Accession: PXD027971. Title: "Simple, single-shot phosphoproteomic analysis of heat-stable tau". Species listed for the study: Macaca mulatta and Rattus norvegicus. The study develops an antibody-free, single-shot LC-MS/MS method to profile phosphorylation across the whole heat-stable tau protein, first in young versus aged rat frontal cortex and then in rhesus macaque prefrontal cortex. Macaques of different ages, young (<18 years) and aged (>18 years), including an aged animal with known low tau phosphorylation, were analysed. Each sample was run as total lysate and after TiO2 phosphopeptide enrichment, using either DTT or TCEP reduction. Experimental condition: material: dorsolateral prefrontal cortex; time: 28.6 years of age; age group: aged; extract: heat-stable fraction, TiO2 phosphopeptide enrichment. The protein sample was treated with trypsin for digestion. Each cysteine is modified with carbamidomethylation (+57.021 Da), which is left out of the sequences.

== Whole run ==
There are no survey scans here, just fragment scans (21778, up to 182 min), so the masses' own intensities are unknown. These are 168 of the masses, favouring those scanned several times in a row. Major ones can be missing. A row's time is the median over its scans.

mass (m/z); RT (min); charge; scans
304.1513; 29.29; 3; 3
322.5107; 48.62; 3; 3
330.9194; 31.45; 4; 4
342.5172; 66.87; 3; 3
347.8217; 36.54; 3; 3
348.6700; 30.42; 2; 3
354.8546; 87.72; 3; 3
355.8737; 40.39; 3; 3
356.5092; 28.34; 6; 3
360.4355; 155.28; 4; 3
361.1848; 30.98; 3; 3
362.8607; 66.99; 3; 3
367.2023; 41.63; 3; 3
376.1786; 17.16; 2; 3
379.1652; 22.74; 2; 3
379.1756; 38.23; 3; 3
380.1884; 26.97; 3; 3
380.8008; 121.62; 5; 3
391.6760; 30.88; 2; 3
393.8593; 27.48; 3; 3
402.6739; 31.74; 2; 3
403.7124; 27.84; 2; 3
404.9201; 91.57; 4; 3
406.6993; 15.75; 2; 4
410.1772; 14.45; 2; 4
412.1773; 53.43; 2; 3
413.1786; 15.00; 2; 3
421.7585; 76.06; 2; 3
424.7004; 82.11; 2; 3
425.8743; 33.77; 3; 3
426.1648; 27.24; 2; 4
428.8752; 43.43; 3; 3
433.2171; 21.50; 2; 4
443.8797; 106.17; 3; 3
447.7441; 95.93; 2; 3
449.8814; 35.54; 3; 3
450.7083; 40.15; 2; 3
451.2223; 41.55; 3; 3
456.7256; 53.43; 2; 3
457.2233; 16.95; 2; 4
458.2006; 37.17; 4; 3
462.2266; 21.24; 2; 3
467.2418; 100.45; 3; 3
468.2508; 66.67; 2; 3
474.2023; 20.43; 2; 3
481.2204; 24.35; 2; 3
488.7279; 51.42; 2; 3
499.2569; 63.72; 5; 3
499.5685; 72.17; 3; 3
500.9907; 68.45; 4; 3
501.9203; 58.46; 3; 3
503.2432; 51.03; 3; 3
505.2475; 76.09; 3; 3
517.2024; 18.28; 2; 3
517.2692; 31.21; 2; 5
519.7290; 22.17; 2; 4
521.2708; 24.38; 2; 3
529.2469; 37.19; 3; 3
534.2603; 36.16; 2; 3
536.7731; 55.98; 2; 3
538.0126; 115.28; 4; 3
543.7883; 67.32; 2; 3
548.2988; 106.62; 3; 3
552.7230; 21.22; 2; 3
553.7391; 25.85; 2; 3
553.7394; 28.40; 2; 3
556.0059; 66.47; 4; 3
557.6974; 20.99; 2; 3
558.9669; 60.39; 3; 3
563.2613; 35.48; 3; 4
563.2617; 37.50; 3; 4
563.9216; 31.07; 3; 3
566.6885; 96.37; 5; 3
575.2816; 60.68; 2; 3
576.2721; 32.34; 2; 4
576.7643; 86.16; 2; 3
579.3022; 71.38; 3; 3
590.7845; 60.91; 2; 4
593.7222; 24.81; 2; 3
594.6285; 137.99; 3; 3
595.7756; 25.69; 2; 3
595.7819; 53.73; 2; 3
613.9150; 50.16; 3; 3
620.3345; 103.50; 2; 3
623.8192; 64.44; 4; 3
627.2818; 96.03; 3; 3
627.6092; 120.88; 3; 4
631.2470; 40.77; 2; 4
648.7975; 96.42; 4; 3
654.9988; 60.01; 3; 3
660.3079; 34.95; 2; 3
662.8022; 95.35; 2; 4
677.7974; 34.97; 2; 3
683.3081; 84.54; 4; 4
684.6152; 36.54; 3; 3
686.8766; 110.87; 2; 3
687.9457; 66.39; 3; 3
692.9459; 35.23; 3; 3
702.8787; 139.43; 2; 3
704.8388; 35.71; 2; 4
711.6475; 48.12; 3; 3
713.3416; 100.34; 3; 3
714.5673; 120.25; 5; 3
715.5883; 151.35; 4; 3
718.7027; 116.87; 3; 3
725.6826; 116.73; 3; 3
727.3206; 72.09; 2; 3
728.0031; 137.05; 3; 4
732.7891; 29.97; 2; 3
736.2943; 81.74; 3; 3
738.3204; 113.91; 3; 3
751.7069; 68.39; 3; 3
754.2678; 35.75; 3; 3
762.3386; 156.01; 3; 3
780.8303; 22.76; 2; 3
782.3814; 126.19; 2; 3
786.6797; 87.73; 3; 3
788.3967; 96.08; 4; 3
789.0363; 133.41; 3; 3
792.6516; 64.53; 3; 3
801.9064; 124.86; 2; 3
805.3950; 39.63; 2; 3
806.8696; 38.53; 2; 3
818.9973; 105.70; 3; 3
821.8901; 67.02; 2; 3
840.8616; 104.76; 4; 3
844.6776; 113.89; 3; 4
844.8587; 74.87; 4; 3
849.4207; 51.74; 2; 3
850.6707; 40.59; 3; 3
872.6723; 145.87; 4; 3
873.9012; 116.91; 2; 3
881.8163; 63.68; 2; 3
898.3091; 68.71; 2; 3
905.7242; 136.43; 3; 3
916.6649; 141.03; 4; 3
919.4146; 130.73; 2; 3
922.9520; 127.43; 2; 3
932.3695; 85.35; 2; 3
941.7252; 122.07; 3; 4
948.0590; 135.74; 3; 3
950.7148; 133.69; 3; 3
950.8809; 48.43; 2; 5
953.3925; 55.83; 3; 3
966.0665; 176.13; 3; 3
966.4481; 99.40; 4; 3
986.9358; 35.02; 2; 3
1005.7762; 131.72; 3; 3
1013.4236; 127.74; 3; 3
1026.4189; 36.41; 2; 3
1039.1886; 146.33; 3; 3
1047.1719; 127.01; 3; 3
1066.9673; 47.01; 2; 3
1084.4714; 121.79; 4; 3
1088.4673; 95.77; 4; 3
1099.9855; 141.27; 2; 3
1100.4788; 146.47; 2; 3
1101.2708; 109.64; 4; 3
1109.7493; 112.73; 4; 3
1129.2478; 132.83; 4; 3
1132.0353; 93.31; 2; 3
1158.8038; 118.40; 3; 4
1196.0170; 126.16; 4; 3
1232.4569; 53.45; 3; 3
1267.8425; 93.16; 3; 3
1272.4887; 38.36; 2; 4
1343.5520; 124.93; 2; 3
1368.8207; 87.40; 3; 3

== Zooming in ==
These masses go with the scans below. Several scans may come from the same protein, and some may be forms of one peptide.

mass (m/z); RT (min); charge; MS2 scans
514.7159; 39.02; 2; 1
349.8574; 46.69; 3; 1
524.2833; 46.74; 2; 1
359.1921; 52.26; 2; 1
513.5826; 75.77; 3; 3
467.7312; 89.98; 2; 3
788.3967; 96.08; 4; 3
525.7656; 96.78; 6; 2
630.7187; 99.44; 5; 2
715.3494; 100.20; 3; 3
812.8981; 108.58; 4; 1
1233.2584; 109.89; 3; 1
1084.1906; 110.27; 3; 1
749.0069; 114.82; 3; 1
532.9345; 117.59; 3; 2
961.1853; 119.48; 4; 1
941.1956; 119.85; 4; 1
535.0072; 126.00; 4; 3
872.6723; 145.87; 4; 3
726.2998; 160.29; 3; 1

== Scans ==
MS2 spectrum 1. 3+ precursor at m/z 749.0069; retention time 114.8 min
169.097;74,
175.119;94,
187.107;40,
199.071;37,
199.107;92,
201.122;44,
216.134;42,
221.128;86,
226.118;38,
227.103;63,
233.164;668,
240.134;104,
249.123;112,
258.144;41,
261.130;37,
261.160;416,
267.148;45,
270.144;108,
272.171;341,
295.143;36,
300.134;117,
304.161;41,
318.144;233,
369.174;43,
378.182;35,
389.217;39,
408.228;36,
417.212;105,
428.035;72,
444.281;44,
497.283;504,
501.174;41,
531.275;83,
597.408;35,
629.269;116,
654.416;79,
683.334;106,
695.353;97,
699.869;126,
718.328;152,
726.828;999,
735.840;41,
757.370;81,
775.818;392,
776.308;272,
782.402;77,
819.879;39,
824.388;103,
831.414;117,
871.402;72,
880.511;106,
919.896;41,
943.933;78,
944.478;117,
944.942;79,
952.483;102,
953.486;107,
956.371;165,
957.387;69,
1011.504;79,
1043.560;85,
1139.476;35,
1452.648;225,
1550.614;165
Annotated peaks:
  175.119 y1
  272.171 y2
  497.283 y4
  775.818 y13^2
  261.160 b2
  408.228 b3
  695.353 y6-H3PO4
  824.388 y7-H3PO4
  952.483 y8-H3PO4
  1452.648 y13-H3PO4
  726.828 y13-H3PO4^2
  819.879 y15-H3PO4^2
  943.933 y17-H3PO4^2
  718.328 b13-NH3^2
  233.164 a2
  169.097 internal SV-H2O
  187.107 internal SV
  221.128 internal FT-CO
  226.118 internal PQ
  240.134 internal EK-H2O
  249.123 internal FT
  258.144 internal EK
  267.148 internal FF-CO
  295.143 internal FF
  501.174 internal PGGCE
  629.269 internal PGGCEK
  953.486 y8-H3PO4 13C
Assignment: LFFTSVPGGCEKEES(+79.97)PQPR (99%)

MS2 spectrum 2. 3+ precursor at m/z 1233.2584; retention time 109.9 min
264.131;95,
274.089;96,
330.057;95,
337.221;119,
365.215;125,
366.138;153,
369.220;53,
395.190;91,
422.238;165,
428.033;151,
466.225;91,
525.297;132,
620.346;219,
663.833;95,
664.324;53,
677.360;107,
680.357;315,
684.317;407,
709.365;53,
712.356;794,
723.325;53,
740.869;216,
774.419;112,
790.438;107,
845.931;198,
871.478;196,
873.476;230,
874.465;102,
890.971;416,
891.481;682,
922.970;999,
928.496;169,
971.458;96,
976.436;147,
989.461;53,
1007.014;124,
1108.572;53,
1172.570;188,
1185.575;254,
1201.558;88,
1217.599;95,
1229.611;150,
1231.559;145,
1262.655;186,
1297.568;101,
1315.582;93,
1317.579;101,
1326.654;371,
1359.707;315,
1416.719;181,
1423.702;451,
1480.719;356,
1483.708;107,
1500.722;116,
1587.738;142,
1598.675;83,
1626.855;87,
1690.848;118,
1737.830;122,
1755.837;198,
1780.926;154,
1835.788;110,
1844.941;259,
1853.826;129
Annotated peaks:
  369.220 y3
  620.346 y6
  677.360 y7
  774.419 y8
  871.478 y9
  928.496 y10
  1172.570 y12
  1229.611 y13
  1326.654 y14
  663.833 y14^2
  1423.702 y15
  712.356 y15^2
  1480.719 y16
  740.869 y16^2
  1690.848 y18
  845.931 y18^2
  874.465 y19^2
  1844.941 y20
  922.970 y20^2
  1007.014 y22^2
  989.461 b9
  1201.558 b11
  1315.582 b12
  1483.708 b14
  1598.675 b15
  1853.826 b18
  1262.655 y14-CH4SO
  1359.707 y15-CH4SO
  680.357 y15-CH4SO^2
  1416.719 y16-CH4SO
  1626.855 y18-CH4SO
  1780.926 y20-CH4SO
  890.971 y20-CH4SO^2
  525.297 b5-H3PO4
  790.438 b8-H3PO4
  891.481 b9-H3PO4
  971.458 b9-H2O
  1217.599 b12-H3PO4
  1297.568 b12-H2O
  1500.722 b15-H3PO4
  1587.738 b16-H3PO4
  1755.837 b18-H3PO4
  1835.788 b18-H2O
  365.215 internal PGPL
  366.138 internal VVS(+79.97)
  422.238 internal PGPLG
Assignment: EKVVS(+79.97)PPATPDNPADSPAPGPLGPPGPM(+15.99)GPPGPPGPPR (98%)

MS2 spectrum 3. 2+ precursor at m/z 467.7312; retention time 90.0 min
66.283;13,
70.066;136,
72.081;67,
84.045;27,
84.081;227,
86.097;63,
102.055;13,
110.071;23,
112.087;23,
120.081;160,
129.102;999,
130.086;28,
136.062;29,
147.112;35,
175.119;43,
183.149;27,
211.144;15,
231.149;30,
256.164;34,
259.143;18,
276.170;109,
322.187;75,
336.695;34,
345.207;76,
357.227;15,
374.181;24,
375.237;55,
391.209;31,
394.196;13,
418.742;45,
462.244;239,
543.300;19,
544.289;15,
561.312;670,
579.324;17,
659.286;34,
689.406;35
Annotated peaks:
  175.119 y1
  322.187 y2
  659.286 y5
  394.196 y6^2
  276.170 b2
  375.237 b3
  391.209 y3-H3PO4
  462.244 y4-H3PO4
  561.312 y5-H3PO4
  689.406 y6-H3PO4
  345.207 y6-H3PO4^2
  259.143 b2-NH3
  357.227 b3-H2O
  418.742 precursor-H3PO4^2
  72.081 imm(V)
  84.081 imm(K-NH3)
  112.087 imm(R-NH3)
  120.081 imm(F)
Assignment: FKVAS(+79.97)FR (99%)

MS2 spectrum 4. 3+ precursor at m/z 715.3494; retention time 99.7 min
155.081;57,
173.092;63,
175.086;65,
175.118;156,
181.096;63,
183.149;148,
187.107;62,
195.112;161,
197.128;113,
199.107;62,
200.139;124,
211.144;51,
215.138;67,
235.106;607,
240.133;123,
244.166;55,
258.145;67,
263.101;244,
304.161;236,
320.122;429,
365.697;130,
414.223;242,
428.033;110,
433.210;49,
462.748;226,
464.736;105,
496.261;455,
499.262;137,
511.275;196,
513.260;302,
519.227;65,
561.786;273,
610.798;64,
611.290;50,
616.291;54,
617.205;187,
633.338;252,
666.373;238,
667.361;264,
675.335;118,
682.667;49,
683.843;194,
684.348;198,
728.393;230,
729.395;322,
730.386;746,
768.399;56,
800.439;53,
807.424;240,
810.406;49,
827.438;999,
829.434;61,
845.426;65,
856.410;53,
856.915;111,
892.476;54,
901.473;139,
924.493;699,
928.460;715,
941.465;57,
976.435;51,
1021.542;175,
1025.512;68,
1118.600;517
Annotated peaks:
  175.118 y1
  633.338 y5
  730.386 y6
  365.697 y6^2
  827.438 y7
  414.223 y7^2
  924.493 y8
  462.748 y8^2
  1021.542 y9
  511.275 y9^2
  1118.600 y10
  856.410 y15^2
  941.465 y17^2
  263.101 b2
  320.122 b3
  433.210 b4
  845.426 b8
  810.406 y7-NH3
  807.424 y15-H3PO4^2
  892.476 y17-H3PO4^2
  928.460 b9-H3PO4
  464.736 b9-H3PO4^2
  1025.512 b10-H3PO4
  513.260 b10-H3PO4^2
  561.786 b11-H3PO4^2
  235.106 a2
  181.096 internal PT-H2O
  195.112 internal PP
  199.107 internal PT
Assignment: DFGLGQRAT(+79.97)PPPPPPPTYR (99%)

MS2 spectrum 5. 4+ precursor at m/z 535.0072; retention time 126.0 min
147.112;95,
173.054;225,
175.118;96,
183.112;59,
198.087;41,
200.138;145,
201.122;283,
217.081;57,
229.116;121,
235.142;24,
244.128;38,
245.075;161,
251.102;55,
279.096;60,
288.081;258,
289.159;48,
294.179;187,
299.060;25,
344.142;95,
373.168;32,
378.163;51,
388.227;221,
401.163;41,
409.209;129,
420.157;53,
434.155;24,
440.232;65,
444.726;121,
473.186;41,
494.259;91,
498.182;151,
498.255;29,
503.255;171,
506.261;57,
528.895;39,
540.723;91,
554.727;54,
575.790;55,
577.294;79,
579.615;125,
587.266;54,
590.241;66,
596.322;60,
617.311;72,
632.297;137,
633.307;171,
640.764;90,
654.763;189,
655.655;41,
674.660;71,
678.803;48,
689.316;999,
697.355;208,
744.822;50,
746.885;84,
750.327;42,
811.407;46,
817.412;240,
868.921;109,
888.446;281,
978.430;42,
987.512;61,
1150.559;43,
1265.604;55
Annotated peaks:
  175.118 y1
  289.159 y2
  388.227 y3
  503.255 y4
  632.297 y5
  689.316 y6
  817.412 y7
  409.209 y7^2
  888.446 y8
  444.726 y8^2
  987.512 y9
  494.259 y9^2
  575.790 y10^2
  1265.604 y11
  633.307 y11^2
  697.355 y12^2
  746.885 y13^2
  498.255 y13^3
  811.407 y14^2
  868.921 y15^2
  579.615 y15^3
  617.311 y16^3
  655.655 y17^3
  674.660 y18^3
  173.054 b2
  288.081 b3
  401.163 b4
  498.182 b5-H2O
  373.168 a4
  200.138 internal AK
  201.122 internal DL-CO
  217.081 internal DE-CO
  229.116 internal DL
  244.128 internal KD
  245.075 internal DE
  251.102 internal DY-CO
  279.096 internal DY
  344.142 internal DLD
  378.163 internal DYV
  473.186 internal DLDE
  506.261 internal VKDY
Assignment: N(+0.98)GDLDEVKDYVAKGEDVNR (98%)

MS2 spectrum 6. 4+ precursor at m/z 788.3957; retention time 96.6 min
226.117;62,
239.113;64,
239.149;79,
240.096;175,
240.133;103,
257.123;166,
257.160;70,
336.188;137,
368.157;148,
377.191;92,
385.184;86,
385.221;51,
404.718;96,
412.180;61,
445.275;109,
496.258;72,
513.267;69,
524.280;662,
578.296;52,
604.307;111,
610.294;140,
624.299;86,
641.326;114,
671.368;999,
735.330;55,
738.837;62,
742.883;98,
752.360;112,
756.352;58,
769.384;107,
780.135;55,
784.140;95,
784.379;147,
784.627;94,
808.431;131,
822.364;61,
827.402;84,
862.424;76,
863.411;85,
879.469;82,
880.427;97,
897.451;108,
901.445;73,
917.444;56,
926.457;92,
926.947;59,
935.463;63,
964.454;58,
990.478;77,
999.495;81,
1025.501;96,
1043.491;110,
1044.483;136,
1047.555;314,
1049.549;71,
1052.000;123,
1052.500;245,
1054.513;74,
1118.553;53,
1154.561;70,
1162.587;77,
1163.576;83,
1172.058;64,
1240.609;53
Annotated peaks:
  445.275 y4
  671.368 y6
  336.188 y6^2
  808.431 y7
  404.718 y7^2
  879.469 y8
  1047.555 y10
  524.280 y10^2
  1162.587 y11
  742.883 y14^2
  935.463 y17^2
  999.495 y18^2
  257.160 b2
  385.221 b3
  641.326 b5
  769.384 b6
  897.451 b7
  1025.501 b8
  513.267 b8^2
  862.424 b14^2
  1052.500 b17^2
  1172.058 b20^2
  1240.609 b21^2
  827.402 b21^3
  964.454 b25^3
  926.457 y17-H2O^2
  926.947 y17-NH3^2
  990.478 y18-H2O^2
  1054.513 y19-H2O^2
  1118.553 y20-H2O^2
  239.149 b2-H2O
  240.133 b2-NH3
  496.258 b4-NH3
  624.299 b5-NH3
  752.360 b6-NH3
  880.427 b7-NH3
  1043.491 b17-H2O^2
  784.140 precursor-NH3^4
  257.123 internal QQ
  377.191 internal PAAH
  385.184 internal QQQ
  412.180 internal PEGQ
Assignment: KQQQQQQQQQQ(+0.98)QQGHKDPAAHPEGQLK (30%) or KQQQQQQQQQQQQ(+0.98)GHKDPAAHPEGQLK (25%) or KQQQQQQQQQQQ(+0.98)QGHKDPAAHPEGQLK (25%) or KQQQQQQQQQQQQGHKDPAAHPEGQLK with an M+1 precursor (5%)

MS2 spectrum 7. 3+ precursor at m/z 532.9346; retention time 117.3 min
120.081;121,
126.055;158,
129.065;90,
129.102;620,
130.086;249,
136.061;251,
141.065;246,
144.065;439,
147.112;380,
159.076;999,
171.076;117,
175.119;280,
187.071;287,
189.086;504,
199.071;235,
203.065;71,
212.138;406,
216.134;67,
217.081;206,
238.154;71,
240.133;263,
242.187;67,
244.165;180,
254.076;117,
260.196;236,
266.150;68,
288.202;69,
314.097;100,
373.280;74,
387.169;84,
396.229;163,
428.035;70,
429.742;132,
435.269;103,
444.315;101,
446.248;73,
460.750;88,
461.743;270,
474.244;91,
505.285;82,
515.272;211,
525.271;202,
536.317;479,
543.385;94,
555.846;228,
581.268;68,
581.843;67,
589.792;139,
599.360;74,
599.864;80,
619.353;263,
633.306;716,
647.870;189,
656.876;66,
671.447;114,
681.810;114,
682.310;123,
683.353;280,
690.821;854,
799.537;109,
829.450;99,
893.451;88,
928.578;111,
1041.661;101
Annotated peaks:
  147.112 y1
  260.196 y2
  373.280 y3
  444.315 y4
  543.385 y5
  671.447 y6
  799.537 y7
  928.578 y8
  1041.661 y9
  187.071 b2
  129.102 y1-H2O
  130.086 y1-NH3
  242.187 y2-H2O
  555.846 y10-H3PO4^2
  599.360 y11-H3PO4^2
  656.876 y12-H3PO4^2
  159.076 a2
  599.864 y11-H3PO4^2 13C
Assignment: DADSS(+79.97)IEKQVALLK (90%) or DADS(+79.97)SIEKQVALLK (10%)

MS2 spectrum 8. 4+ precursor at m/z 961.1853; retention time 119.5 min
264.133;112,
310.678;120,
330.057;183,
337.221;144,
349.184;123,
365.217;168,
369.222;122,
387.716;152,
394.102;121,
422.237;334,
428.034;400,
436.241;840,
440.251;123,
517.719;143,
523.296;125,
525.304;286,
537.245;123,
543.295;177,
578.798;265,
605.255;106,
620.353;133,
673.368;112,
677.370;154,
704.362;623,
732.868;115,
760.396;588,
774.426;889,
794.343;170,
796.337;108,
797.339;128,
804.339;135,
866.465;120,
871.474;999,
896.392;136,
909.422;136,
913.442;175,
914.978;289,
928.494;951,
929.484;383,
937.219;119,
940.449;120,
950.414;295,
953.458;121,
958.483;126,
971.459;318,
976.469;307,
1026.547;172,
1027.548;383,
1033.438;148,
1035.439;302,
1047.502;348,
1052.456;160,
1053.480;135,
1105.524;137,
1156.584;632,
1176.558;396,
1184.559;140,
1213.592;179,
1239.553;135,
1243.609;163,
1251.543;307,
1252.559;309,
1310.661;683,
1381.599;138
Compared with scan 2, this peptide measures about 143.96 Da heavier. Shared peaks include that scan's y3, y6, y7, y8, y9 and y10.
Annotated peaks:
  369.222 y3
  523.296 y5
  620.353 y6
  310.678 y6^2
  677.370 y7
  774.426 y8
  387.716 y8^2
  871.474 y9
  436.241 y9^2
  928.494 y10
  1156.584 y12
  578.798 y12^2
  1213.592 y13
  1310.661 y14
  704.362 y15^2
  732.868 y16^2
  914.978 y20^2
  525.304 b5-H3PO4
  971.459 b9-H3PO4
  1035.439 b20-H3PO4^2
  349.184 internal PPGP
  365.217 internal PGPL
  394.102 internal T(+79.97)PD
  422.237 internal PGPLG
  537.245 internal PPGPMG
Assignment: EKVVS(+79.97)PPAT(+79.97)PDNPADS(+79.97)PAPGPLGPPGPMGPPGPPGPPR (75%)

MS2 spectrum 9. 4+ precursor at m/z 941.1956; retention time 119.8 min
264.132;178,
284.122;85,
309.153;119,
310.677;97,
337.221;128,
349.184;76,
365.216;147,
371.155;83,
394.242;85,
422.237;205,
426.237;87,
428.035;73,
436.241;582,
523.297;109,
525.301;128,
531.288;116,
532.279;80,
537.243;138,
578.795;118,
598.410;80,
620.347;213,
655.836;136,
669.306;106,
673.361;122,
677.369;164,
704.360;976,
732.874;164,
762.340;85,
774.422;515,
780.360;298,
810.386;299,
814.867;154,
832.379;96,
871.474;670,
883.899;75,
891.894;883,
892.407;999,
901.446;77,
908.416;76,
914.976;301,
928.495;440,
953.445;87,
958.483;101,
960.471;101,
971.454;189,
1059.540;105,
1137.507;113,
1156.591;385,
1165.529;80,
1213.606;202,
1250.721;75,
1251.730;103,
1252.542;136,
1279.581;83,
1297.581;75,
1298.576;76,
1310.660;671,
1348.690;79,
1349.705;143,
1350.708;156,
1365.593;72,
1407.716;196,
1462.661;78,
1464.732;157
Compared with scan 2, this peptide measures about 64.00 Da heavier. The peaks in common include scan 2's y6, y7, y8, y9 and y10.
Annotated peaks:
  523.297 y5
  620.347 y6
  310.677 y6^2
  677.369 y7
  774.422 y8
  871.474 y9
  436.241 y9^2
  928.495 y10
  1059.540 y11
  1156.591 y12
  578.795 y12^2
  1213.606 y13
  1310.660 y14
  655.836 y14^2
  1407.716 y15
  704.360 y15^2
  1464.732 y16
  732.874 y16^2
  914.976 y20^2
  525.301 b5-H3PO4
  971.454 b9-H3PO4
  1297.581 b12-H3PO4
  284.122 internal PAD
  309.153 internal GPPG
  349.184 internal PPGP
  365.216 internal PGPL
  371.155 internal PADS
  422.237 internal PGPLG
  537.243 internal PPGPMG
  1298.576 b12-H3PO4 13C
Assignment: EKVVS(+79.97)PPAT(+79.97)PDNPADSPAPGPLGPPGPMGPPGPPGPPR (70%) or EKVVS(+79.97)PPATPDNPADS(+79.97)PAPGPLGPPGPMGPPGPPGPPR (15%)

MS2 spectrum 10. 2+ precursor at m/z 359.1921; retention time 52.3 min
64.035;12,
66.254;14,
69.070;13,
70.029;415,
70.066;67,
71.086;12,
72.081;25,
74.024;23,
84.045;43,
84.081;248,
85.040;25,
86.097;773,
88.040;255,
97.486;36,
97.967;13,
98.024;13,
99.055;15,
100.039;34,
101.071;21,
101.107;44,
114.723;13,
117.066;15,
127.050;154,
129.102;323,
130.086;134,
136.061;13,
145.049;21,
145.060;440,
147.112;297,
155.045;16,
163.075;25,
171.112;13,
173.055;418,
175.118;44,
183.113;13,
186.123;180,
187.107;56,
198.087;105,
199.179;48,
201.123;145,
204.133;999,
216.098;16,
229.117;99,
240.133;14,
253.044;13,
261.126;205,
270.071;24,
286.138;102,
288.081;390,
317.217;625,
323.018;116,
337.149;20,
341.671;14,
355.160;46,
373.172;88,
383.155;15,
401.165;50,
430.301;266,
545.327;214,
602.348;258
Annotated peaks:
  147.112 y1
  204.133 y2
  317.217 y3
  430.301 y4
  545.327 y5
  602.348 y6
  173.055 b2
  288.081 b3
  401.165 b4
  129.102 y1-H2O
  130.086 y1-NH3
  186.123 y2-H2O
  187.107 y2-NH3
  155.045 b2-H2O
  270.071 b3-H2O
  383.155 b4-H2O
  88.040 a1
  145.060 a2
  373.172 a4
  171.112 internal LG
  201.123 internal DI-CO
  229.117 internal DI
  286.138 internal GDI
  84.081 imm(K-NH3)
  86.097 imm(L/I)
  101.107 imm(K)
Assignment: DGDILGK (99%)

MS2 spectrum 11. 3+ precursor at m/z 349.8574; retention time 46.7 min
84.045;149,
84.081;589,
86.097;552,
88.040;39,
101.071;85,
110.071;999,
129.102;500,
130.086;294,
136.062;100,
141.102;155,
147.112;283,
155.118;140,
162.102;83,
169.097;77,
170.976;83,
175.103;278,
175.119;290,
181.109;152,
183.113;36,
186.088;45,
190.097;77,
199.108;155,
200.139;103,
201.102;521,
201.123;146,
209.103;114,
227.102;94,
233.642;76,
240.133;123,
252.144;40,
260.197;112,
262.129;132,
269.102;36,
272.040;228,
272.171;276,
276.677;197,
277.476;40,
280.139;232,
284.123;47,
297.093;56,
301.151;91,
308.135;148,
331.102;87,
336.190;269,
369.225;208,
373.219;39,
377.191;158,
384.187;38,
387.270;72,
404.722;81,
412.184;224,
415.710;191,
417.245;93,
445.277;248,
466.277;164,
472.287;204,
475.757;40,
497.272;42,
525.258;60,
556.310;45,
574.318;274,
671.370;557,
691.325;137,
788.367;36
Annotated peaks:
  147.112 y1
  260.197 y2
  445.277 y4
  574.318 y5
  671.370 y6
  336.190 y6^2
  404.722 y7^2
  475.757 y9^2
  169.097 b2
  240.133 b3
  377.191 b4
  788.367 b8
  129.102 y1-H2O
  130.086 y1-NH3
  556.310 y5-H2O
  141.102 a2
  280.139 internal AAH
  284.123 internal PEG
  412.184 internal PEGQ
  84.045 imm(E-H2O)
  84.081 imm(K-NH3)
  86.097 imm(L/I)
  101.071 imm(Q)
  110.071 imm(H)
Assignment: PAAHPEGQLK (99%)

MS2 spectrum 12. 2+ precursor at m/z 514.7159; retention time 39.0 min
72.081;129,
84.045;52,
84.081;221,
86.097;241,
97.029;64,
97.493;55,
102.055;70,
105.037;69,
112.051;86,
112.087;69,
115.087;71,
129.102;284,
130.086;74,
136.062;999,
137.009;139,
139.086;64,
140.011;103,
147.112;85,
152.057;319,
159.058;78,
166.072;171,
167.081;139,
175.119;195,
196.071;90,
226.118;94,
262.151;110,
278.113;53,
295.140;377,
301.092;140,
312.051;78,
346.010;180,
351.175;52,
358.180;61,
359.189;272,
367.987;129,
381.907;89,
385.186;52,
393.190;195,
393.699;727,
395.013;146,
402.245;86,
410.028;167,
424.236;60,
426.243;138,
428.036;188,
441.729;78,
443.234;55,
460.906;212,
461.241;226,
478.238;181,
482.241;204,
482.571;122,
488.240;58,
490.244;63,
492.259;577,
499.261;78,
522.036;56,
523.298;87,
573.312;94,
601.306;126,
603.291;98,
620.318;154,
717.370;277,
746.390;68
Annotated peaks:
  175.119 y1
  262.151 y2
  393.190 y3
  492.259 y4
  620.318 y5
  717.370 y6
  359.189 y6^2
  603.291 y5-NH3
  393.699 y7-H3PO4^2
  72.081 imm(V)
  84.045 imm(Q-NH3)
  112.087 imm(R-NH3)
Assignment: GSS(+79.97)PQVMSR (95%)

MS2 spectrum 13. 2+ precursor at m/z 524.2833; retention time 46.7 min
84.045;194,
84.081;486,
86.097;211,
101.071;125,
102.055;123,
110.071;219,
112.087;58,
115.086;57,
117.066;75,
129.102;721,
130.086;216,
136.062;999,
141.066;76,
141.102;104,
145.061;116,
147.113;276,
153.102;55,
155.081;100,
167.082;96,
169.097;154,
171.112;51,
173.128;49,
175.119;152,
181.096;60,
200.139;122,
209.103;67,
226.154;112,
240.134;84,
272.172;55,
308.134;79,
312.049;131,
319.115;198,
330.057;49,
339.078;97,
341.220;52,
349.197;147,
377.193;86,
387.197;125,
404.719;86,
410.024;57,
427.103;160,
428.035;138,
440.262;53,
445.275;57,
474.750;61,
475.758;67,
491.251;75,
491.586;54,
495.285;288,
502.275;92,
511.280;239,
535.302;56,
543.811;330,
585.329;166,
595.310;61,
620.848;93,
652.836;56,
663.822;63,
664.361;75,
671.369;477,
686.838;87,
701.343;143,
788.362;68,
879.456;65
Same neutral mass as scan 11, at another charge and at about the same time. Recurring here: that scan's b3, b4, b8, y1, y4, y6, y7^2 and y9^2.
Annotated peaks:
  147.113 y1
  445.275 y4
  671.369 y6
  404.719 y7^2
  879.456 y8
  475.758 y9^2
  169.097 b2
  240.134 b3
  377.193 b4
  788.362 b8
  129.102 y1-H2O
  130.086 y1-NH3
  141.102 a2
  349.197 a4
  84.045 imm(E-H2O)
  84.081 imm(K-NH3)
  86.097 imm(L/I)
  101.071 imm(Q)
  102.055 imm(E)
  110.071 imm(H)
Assignment: PAAHPEGQLK (99%)

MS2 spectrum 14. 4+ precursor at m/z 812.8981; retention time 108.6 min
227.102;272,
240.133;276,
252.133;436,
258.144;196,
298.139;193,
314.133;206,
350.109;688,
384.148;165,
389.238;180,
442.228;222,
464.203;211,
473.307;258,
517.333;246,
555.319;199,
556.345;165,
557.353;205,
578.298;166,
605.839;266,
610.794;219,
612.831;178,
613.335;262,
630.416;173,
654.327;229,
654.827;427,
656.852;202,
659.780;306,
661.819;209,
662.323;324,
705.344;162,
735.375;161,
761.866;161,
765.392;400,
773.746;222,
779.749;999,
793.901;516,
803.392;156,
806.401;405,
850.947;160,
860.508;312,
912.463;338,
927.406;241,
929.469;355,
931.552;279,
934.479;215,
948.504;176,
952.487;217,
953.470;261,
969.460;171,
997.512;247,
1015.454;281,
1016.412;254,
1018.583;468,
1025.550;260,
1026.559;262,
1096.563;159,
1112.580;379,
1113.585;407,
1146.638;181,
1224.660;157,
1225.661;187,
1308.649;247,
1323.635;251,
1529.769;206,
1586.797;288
Annotated peaks:
  389.238 y3
  517.333 y4
  630.416 y5
  860.508 y7
  931.552 y8
  1018.583 y9
  1146.638 y10
  1529.769 y14
  765.392 y14^2
  1586.797 y15
  793.901 y15^2
  258.144 y2-H2O
  948.504 y18-H2O^2
  997.512 y19-NH3^2
  350.109 internal PAT(+79.97)
  384.148 internal PGND
Assignment: NVPAT(+79.97)PPRTGS(+79.97)PLTIGPGNDQSATEIKIEK (65%) or NVPATPPRTGS(+79.97)PLT(+79.97)IGPGNDQSATEIKIEK (10%) or NVPATPPRT(+79.97)GS(+79.97)PLTIGPGNDQSATEIKIEK (5%) or NVPAT(+79.97)PPRTGSPLT(+79.97)IGPGNDQSATEIKIEK (5%)

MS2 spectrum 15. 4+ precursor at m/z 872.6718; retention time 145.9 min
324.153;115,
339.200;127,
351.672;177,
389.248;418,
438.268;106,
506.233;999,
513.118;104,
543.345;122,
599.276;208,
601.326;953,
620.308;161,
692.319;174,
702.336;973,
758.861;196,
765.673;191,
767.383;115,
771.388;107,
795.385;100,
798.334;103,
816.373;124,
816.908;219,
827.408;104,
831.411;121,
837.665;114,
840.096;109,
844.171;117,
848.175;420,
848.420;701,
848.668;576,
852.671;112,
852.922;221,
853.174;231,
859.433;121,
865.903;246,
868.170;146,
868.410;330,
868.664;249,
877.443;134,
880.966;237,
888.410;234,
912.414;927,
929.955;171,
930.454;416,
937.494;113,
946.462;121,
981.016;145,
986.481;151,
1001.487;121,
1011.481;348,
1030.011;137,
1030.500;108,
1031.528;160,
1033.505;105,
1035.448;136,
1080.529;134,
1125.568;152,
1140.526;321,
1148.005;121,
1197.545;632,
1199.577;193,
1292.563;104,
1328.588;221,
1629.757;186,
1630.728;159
Annotated peaks:
  389.248 y3
  601.326 y5
  758.861 y12^2
  816.373 y13^2
  865.903 y14^2
  929.955 y15^2
  620.308 y15^3
  1030.011 y17^2
  1080.529 y18^2
  506.233 b4
  912.414 b8
  1011.481 b9
  1140.526 b10
  1197.545 b11
  599.276 b11^2
  1328.588 b12
  1629.757 b15
  986.481 b18^2
  767.383 b21^3
  771.388 y7-H3PO4
  816.908 y14-H3PO4^2
  880.966 y15-H3PO4^2
  937.494 y16-H3PO4^2
  981.016 y17-H3PO4^2
  1125.568 y20-H3PO4^2
  848.175 precursor-H3PO4^4
  868.170 precursor-H2O^4
  868.410 precursor-NH3^4
  848.420 precursor-H3PO4^4 13C
  848.668 precursor-H3PO4^4 13C2
  868.664 precursor-NH3^4 13C
Assignment: (+42.01)-SYGRPPPDVEGMTSLKVDNLTYRTS(+79.97)PDTLR (90%) or (+42.01)-SYGRPPPDVEGMTSLKVDNLTYRT(+79.97)SPDTLR (5%)

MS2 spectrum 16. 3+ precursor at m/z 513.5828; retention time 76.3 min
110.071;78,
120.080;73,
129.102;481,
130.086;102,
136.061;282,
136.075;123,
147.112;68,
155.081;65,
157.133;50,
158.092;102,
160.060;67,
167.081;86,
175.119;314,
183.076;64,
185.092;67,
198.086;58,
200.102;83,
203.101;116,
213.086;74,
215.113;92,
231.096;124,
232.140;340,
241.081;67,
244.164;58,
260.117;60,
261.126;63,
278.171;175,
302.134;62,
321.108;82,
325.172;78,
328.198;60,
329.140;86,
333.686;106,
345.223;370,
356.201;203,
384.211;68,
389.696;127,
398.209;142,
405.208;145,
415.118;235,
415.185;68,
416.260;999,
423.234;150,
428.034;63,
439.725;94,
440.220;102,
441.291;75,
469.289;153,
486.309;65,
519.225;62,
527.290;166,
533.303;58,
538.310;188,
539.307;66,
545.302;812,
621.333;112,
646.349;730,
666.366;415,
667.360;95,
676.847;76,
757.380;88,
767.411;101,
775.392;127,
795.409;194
Annotated peaks:
  175.119 y1
  232.140 y2
  345.223 y3
  416.260 y4
  545.302 y5
  646.349 y6
  775.392 y7
  200.102 b2
  356.201 b3
  469.289 b4
  158.092 y1-NH3
  215.113 y2-NH3
  328.198 y3-NH3
  527.290 y5-H2O
  757.380 y7-H2O
  621.333 y11-H3PO4^2
  183.076 b2-NH3
  538.310 b5-H3PO4
  666.366 b6-H3PO4
  333.686 b6-H3PO4^2
  795.409 b7-H3PO4
  398.209 b7-H3PO4^2
  441.291 a4
  203.101 internal ET-CO
  213.086 internal ET-H2O
  231.096 internal ET
  302.134 internal TEA
Assignment: AQRLS(+79.97)QETEALGR (99%)

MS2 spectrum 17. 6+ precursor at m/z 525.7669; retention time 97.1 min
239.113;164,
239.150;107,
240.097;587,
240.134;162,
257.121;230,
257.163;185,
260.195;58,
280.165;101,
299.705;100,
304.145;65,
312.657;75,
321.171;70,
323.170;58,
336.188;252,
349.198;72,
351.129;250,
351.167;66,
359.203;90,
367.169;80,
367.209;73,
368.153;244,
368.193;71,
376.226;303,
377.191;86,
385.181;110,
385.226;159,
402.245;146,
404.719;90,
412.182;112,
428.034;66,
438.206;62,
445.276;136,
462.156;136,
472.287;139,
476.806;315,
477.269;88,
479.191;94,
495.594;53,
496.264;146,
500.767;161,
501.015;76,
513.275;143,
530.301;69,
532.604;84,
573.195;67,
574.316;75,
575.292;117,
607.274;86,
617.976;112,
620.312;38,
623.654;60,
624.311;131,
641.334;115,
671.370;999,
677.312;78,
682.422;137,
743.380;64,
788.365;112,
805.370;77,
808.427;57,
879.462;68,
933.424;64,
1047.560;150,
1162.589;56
Against scan 13, the neutral mass is about 2102.01 Da heavier. The peaks in common include scan 13's y4, y6, y7^2 and y8.
Annotated peaks:
  260.195 y2
  445.276 y4
  574.316 y5
  671.370 y6
  336.188 y6^2
  808.427 y7
  404.719 y7^2
  879.462 y8
  1047.560 y10
  1162.589 y11
  495.594 y14^3
  623.654 y17^3
  257.163 b2
  513.275 b4
  641.334 b5
  321.171 b5^2
  239.150 b2-H2O
  240.134 b2-NH3
  367.209 b3-H2O
  368.193 b3-NH3
  624.311 b5-NH3
  312.657 b5-NH3^2
  377.191 internal PAAH
  385.181 internal QQQ
  412.182 internal PEGQ
  438.206 internal GHKD
Assignment: KQQQQQQQQQQQQGHKDPAAHPEGQLK (99%)

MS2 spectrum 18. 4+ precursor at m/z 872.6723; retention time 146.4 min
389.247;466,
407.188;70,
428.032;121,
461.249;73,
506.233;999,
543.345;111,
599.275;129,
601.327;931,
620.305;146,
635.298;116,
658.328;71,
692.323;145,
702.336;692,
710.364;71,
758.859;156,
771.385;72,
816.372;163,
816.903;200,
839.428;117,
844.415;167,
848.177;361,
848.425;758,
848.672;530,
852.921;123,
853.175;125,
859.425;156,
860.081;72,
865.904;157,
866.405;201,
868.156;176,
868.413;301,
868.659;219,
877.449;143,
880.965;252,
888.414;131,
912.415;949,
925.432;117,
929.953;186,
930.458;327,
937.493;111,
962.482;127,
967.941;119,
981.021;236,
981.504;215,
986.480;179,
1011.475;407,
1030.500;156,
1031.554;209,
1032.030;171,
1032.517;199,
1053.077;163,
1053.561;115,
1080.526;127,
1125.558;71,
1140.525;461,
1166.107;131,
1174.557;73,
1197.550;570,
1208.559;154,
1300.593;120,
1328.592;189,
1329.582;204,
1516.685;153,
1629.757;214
Same precursor as scan 15. Recurring here: scan 15's y3, y5, y12^2, y13^2, y14^2, y15^2, y15^3 and y18^2.
Annotated peaks:
  389.247 y3
  601.327 y5
  758.859 y12^2
  816.372 y13^2
  865.904 y14^2
  929.953 y15^2
  620.305 y15^3
  1080.526 y18^2
  1174.557 y20^2
  859.425 y22^3
  506.233 b4
  912.415 b8
  1011.475 b9
  1140.525 b10
  1197.550 b11
  599.275 b11^2
  1328.592 b12
  1516.685 b14
  1629.757 b15
  986.480 b18^2
  771.385 y7-H3PO4
  880.965 y15-H3PO4^2
  937.493 y16-H3PO4^2
  981.021 y17-H3PO4^2
  1031.554 y18-H3PO4^2
  1300.593 a12
  848.177 precursor-H3PO4^4
  868.156 precursor-H2O^4
  868.413 precursor-NH3^4
  407.188 internal PPPD
  635.298 internal PPPDVE
  848.425 precursor-H3PO4^4 13C
  848.672 precursor-H3PO4^4 13C2
  866.405 y14^2 13C
  868.659 precursor-NH3^4 13C
  930.458 y15^2 13C
Assignment: (+42.01)-SYGRPPPDVEGMTSLKVDNLTYRTS(+79.97)PDTLR (90%) or (+42.01)-SYGRPPPDVEGMTSLKVDNLTYRT(+79.97)SPDTLR (5%)

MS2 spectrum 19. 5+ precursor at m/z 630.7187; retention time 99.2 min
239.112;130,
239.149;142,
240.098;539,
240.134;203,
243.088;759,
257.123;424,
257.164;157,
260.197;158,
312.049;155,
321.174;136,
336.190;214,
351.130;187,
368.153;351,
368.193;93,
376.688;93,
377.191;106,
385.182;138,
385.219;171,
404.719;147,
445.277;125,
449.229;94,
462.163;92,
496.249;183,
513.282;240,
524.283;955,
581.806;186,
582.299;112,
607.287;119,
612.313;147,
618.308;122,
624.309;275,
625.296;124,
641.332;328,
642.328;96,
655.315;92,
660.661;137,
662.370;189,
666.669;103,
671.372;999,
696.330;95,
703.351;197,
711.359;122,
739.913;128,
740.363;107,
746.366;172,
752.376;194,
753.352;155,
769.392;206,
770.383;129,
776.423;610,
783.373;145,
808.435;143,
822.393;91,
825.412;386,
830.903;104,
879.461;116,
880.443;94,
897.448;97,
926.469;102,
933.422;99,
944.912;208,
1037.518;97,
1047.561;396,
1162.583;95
Same neutral mass as scan 17, at another charge, but 2 min later. The peaks in common include scan 17's y4, y6, y6^2, y7, y7^2, y8, y10 and y11.
Annotated peaks:
  260.197 y2
  445.277 y4
  671.372 y6
  336.190 y6^2
  808.435 y7
  404.719 y7^2
  879.461 y8
  1047.561 y10
  524.283 y10^2
  1162.583 y11
  581.806 y11^2
  257.164 b2
  385.219 b3
  513.282 b4
  641.332 b5
  321.174 b5^2
  769.392 b6
  897.448 b7
  449.229 b7^2
  926.469 y17-NH3^2
  239.149 b2-H2O
  240.134 b2-NH3
  368.193 b3-NH3
  496.249 b4-NH3
  624.309 b5-NH3
  752.376 b6-NH3
  376.688 b6-NH3^2
  880.443 b7-NH3
  696.330 b11-H2O^2
  257.123 internal QQ
  377.191 internal PAAH
  385.182 internal QQQ
Assignment: KQQQQQQQQQQQQGHKDPAAHPEGQLK (99%)

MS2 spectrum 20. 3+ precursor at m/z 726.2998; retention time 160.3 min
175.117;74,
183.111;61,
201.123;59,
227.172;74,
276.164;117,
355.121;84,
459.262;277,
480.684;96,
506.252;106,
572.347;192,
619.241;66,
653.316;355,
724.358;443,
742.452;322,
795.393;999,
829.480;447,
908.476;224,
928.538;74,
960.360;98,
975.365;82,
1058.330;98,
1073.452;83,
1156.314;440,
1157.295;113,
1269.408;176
Annotated peaks:
  175.117 y1
  276.164 y2
  506.252 y4
  653.316 y5
  724.358 y6
  795.393 y7
  908.476 y8
  1156.314 b9
  1269.408 b10
  1058.330 b9-H3PO4
  227.172 internal LI
Assignment: HIDDS(+79.97)S(+79.97)PEDLIAAFTETR (90%)

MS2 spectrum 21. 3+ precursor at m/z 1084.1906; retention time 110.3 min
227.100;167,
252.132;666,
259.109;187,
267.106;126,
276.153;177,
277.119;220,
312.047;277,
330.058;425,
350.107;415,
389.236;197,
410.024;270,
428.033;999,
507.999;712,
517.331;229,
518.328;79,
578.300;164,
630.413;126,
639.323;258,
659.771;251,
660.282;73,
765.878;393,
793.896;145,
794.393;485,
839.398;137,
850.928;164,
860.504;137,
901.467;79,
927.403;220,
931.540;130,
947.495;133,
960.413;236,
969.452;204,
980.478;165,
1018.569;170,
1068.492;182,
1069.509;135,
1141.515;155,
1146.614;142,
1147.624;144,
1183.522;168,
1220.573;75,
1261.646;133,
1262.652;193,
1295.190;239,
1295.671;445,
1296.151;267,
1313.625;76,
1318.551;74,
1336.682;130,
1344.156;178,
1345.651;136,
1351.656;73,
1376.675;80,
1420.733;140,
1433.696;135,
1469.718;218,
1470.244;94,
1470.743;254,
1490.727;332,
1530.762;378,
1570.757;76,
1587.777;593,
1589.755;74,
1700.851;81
Annotated peaks:
  276.153 y2
  389.236 y3
  517.331 y4
  630.413 y5
  860.504 y7
  931.540 y8
  1018.569 y9
  1146.614 y10
  1261.646 y11
  1376.675 y12
  1433.696 y13
  1530.762 y14
  765.878 y14^2
  1587.777 y15
  794.393 y15^2
  1700.851 y16
  850.928 y16^2
  901.467 y17^2
  1344.156 y25^2
  660.282 b6
  1570.757 y15-NH3
  1295.190 y25-H3PO4^2
  1469.718 y28-H3PO4^2
  659.771 b12-NH3^2
  350.107 internal PAT(+79.97)
  1147.624 y10 13C
  1262.652 y11 13C
Assignment: NVPAT(+79.97)PPRTGS(+79.97)PLTIGPGN(+0.98)DQSATEIKIEK with an M+1 precursor (80%) or NVPAT(+79.97)PPRTGS(+79.97)PLTIGPGNDQ(+0.98)SATEIKIEK with an M+1 precursor (5%)

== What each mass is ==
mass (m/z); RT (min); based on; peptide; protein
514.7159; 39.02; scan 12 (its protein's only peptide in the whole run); GSS(+79.97)PQVMSR; Immunoglobulin superfamily member 11 (A0A8J8XW83) (rests on one peptide)
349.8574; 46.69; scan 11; PAAHPEGQLK; NUCB1
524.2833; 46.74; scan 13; PAAHPEGQLK; NUCB1
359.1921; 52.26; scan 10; DGDILGK; 10 kDa heat shock protein, mitochondrial (A0A8J8Y758)
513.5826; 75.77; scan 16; AQRLS(+79.97)QETEALGR; NUCB1
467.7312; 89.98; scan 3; FKVAS(+79.97)FR; PEBP1
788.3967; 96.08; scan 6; KQQQQQQQQQQ(+0.98)QQGHKDPAAHPEGQLK (modification uncertain); NUCB1
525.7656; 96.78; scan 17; KQQQQQQQQQQQQGHKDPAAHPEGQLK; NUCB1
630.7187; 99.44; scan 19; KQQQQQQQQQQQQGHKDPAAHPEGQLK; NUCB1
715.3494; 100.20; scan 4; DFGLGQRAT(+79.97)PPPPPPPTYR; SGIP1
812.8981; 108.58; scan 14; NVPAT(+79.97)PPRTGS(+79.97)PLTIGPGNDQSATEIKIEK (site uncertain); SGIP1
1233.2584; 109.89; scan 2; EKVVS(+79.97)PPATPDNPADSPAPGPLGPPGPM(+15.99)GPPGPPGPPR; SGIP1
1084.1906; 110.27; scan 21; NVPAT(+79.97)PPRTGS(+79.97)PLTIGPGN(+0.98)DQSATEIKIEK with an M+1 precursor (uncertain); SGIP1
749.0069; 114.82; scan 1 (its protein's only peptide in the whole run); LFFTSVPGGCEKEES(+79.97)PQPR; C11H12orf43 (rests on one peptide)
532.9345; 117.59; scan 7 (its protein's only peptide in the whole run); DADSS(+79.97)IEKQVALLK (site uncertain); Tac1 (rests on one peptide)
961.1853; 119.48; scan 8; EKVVS(+79.97)PPAT(+79.97)PDNPADS(+79.97)PAPGPLGPPGPMGPPGPPGPPR (uncertain); SGIP1, if the peptide is right
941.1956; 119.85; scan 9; EKVVS(+79.97)PPAT(+79.97)PDNPADSPAPGPLGPPGPMGPPGPPGPPR (site uncertain); SGIP1
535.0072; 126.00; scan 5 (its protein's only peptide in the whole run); N(+0.98)GDLDEVKDYVAKGEDVNR; MTPN (rests on one peptide)
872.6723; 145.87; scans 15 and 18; (+42.01)-SYGRPPPDVEGMTSLKVDNLTYRTS(+79.97)PDTLR (site uncertain); Srsf2
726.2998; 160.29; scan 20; HIDDS(+79.97)S(+79.97)PEDLIAAFTETR; Reticulon (G7NCQ8)

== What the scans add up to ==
- Scans 2, 4, 9, 14 and 21: 3 peptides of SH3-containing GRB2-like protein 3-interacting protein 1 (SGIP1, F7HM60). These scans cover residues 255-284, 331-368 and 402-420 of its 828 residues. Scan 8 may belong here too.
- Scans 6, 11, 13, 16, 17 and 19: 3 peptides of Nucleobindin-1 (NUCB1, F6ZVE3). These scans cover residues 365-377 and 400-426 of its 466 residues.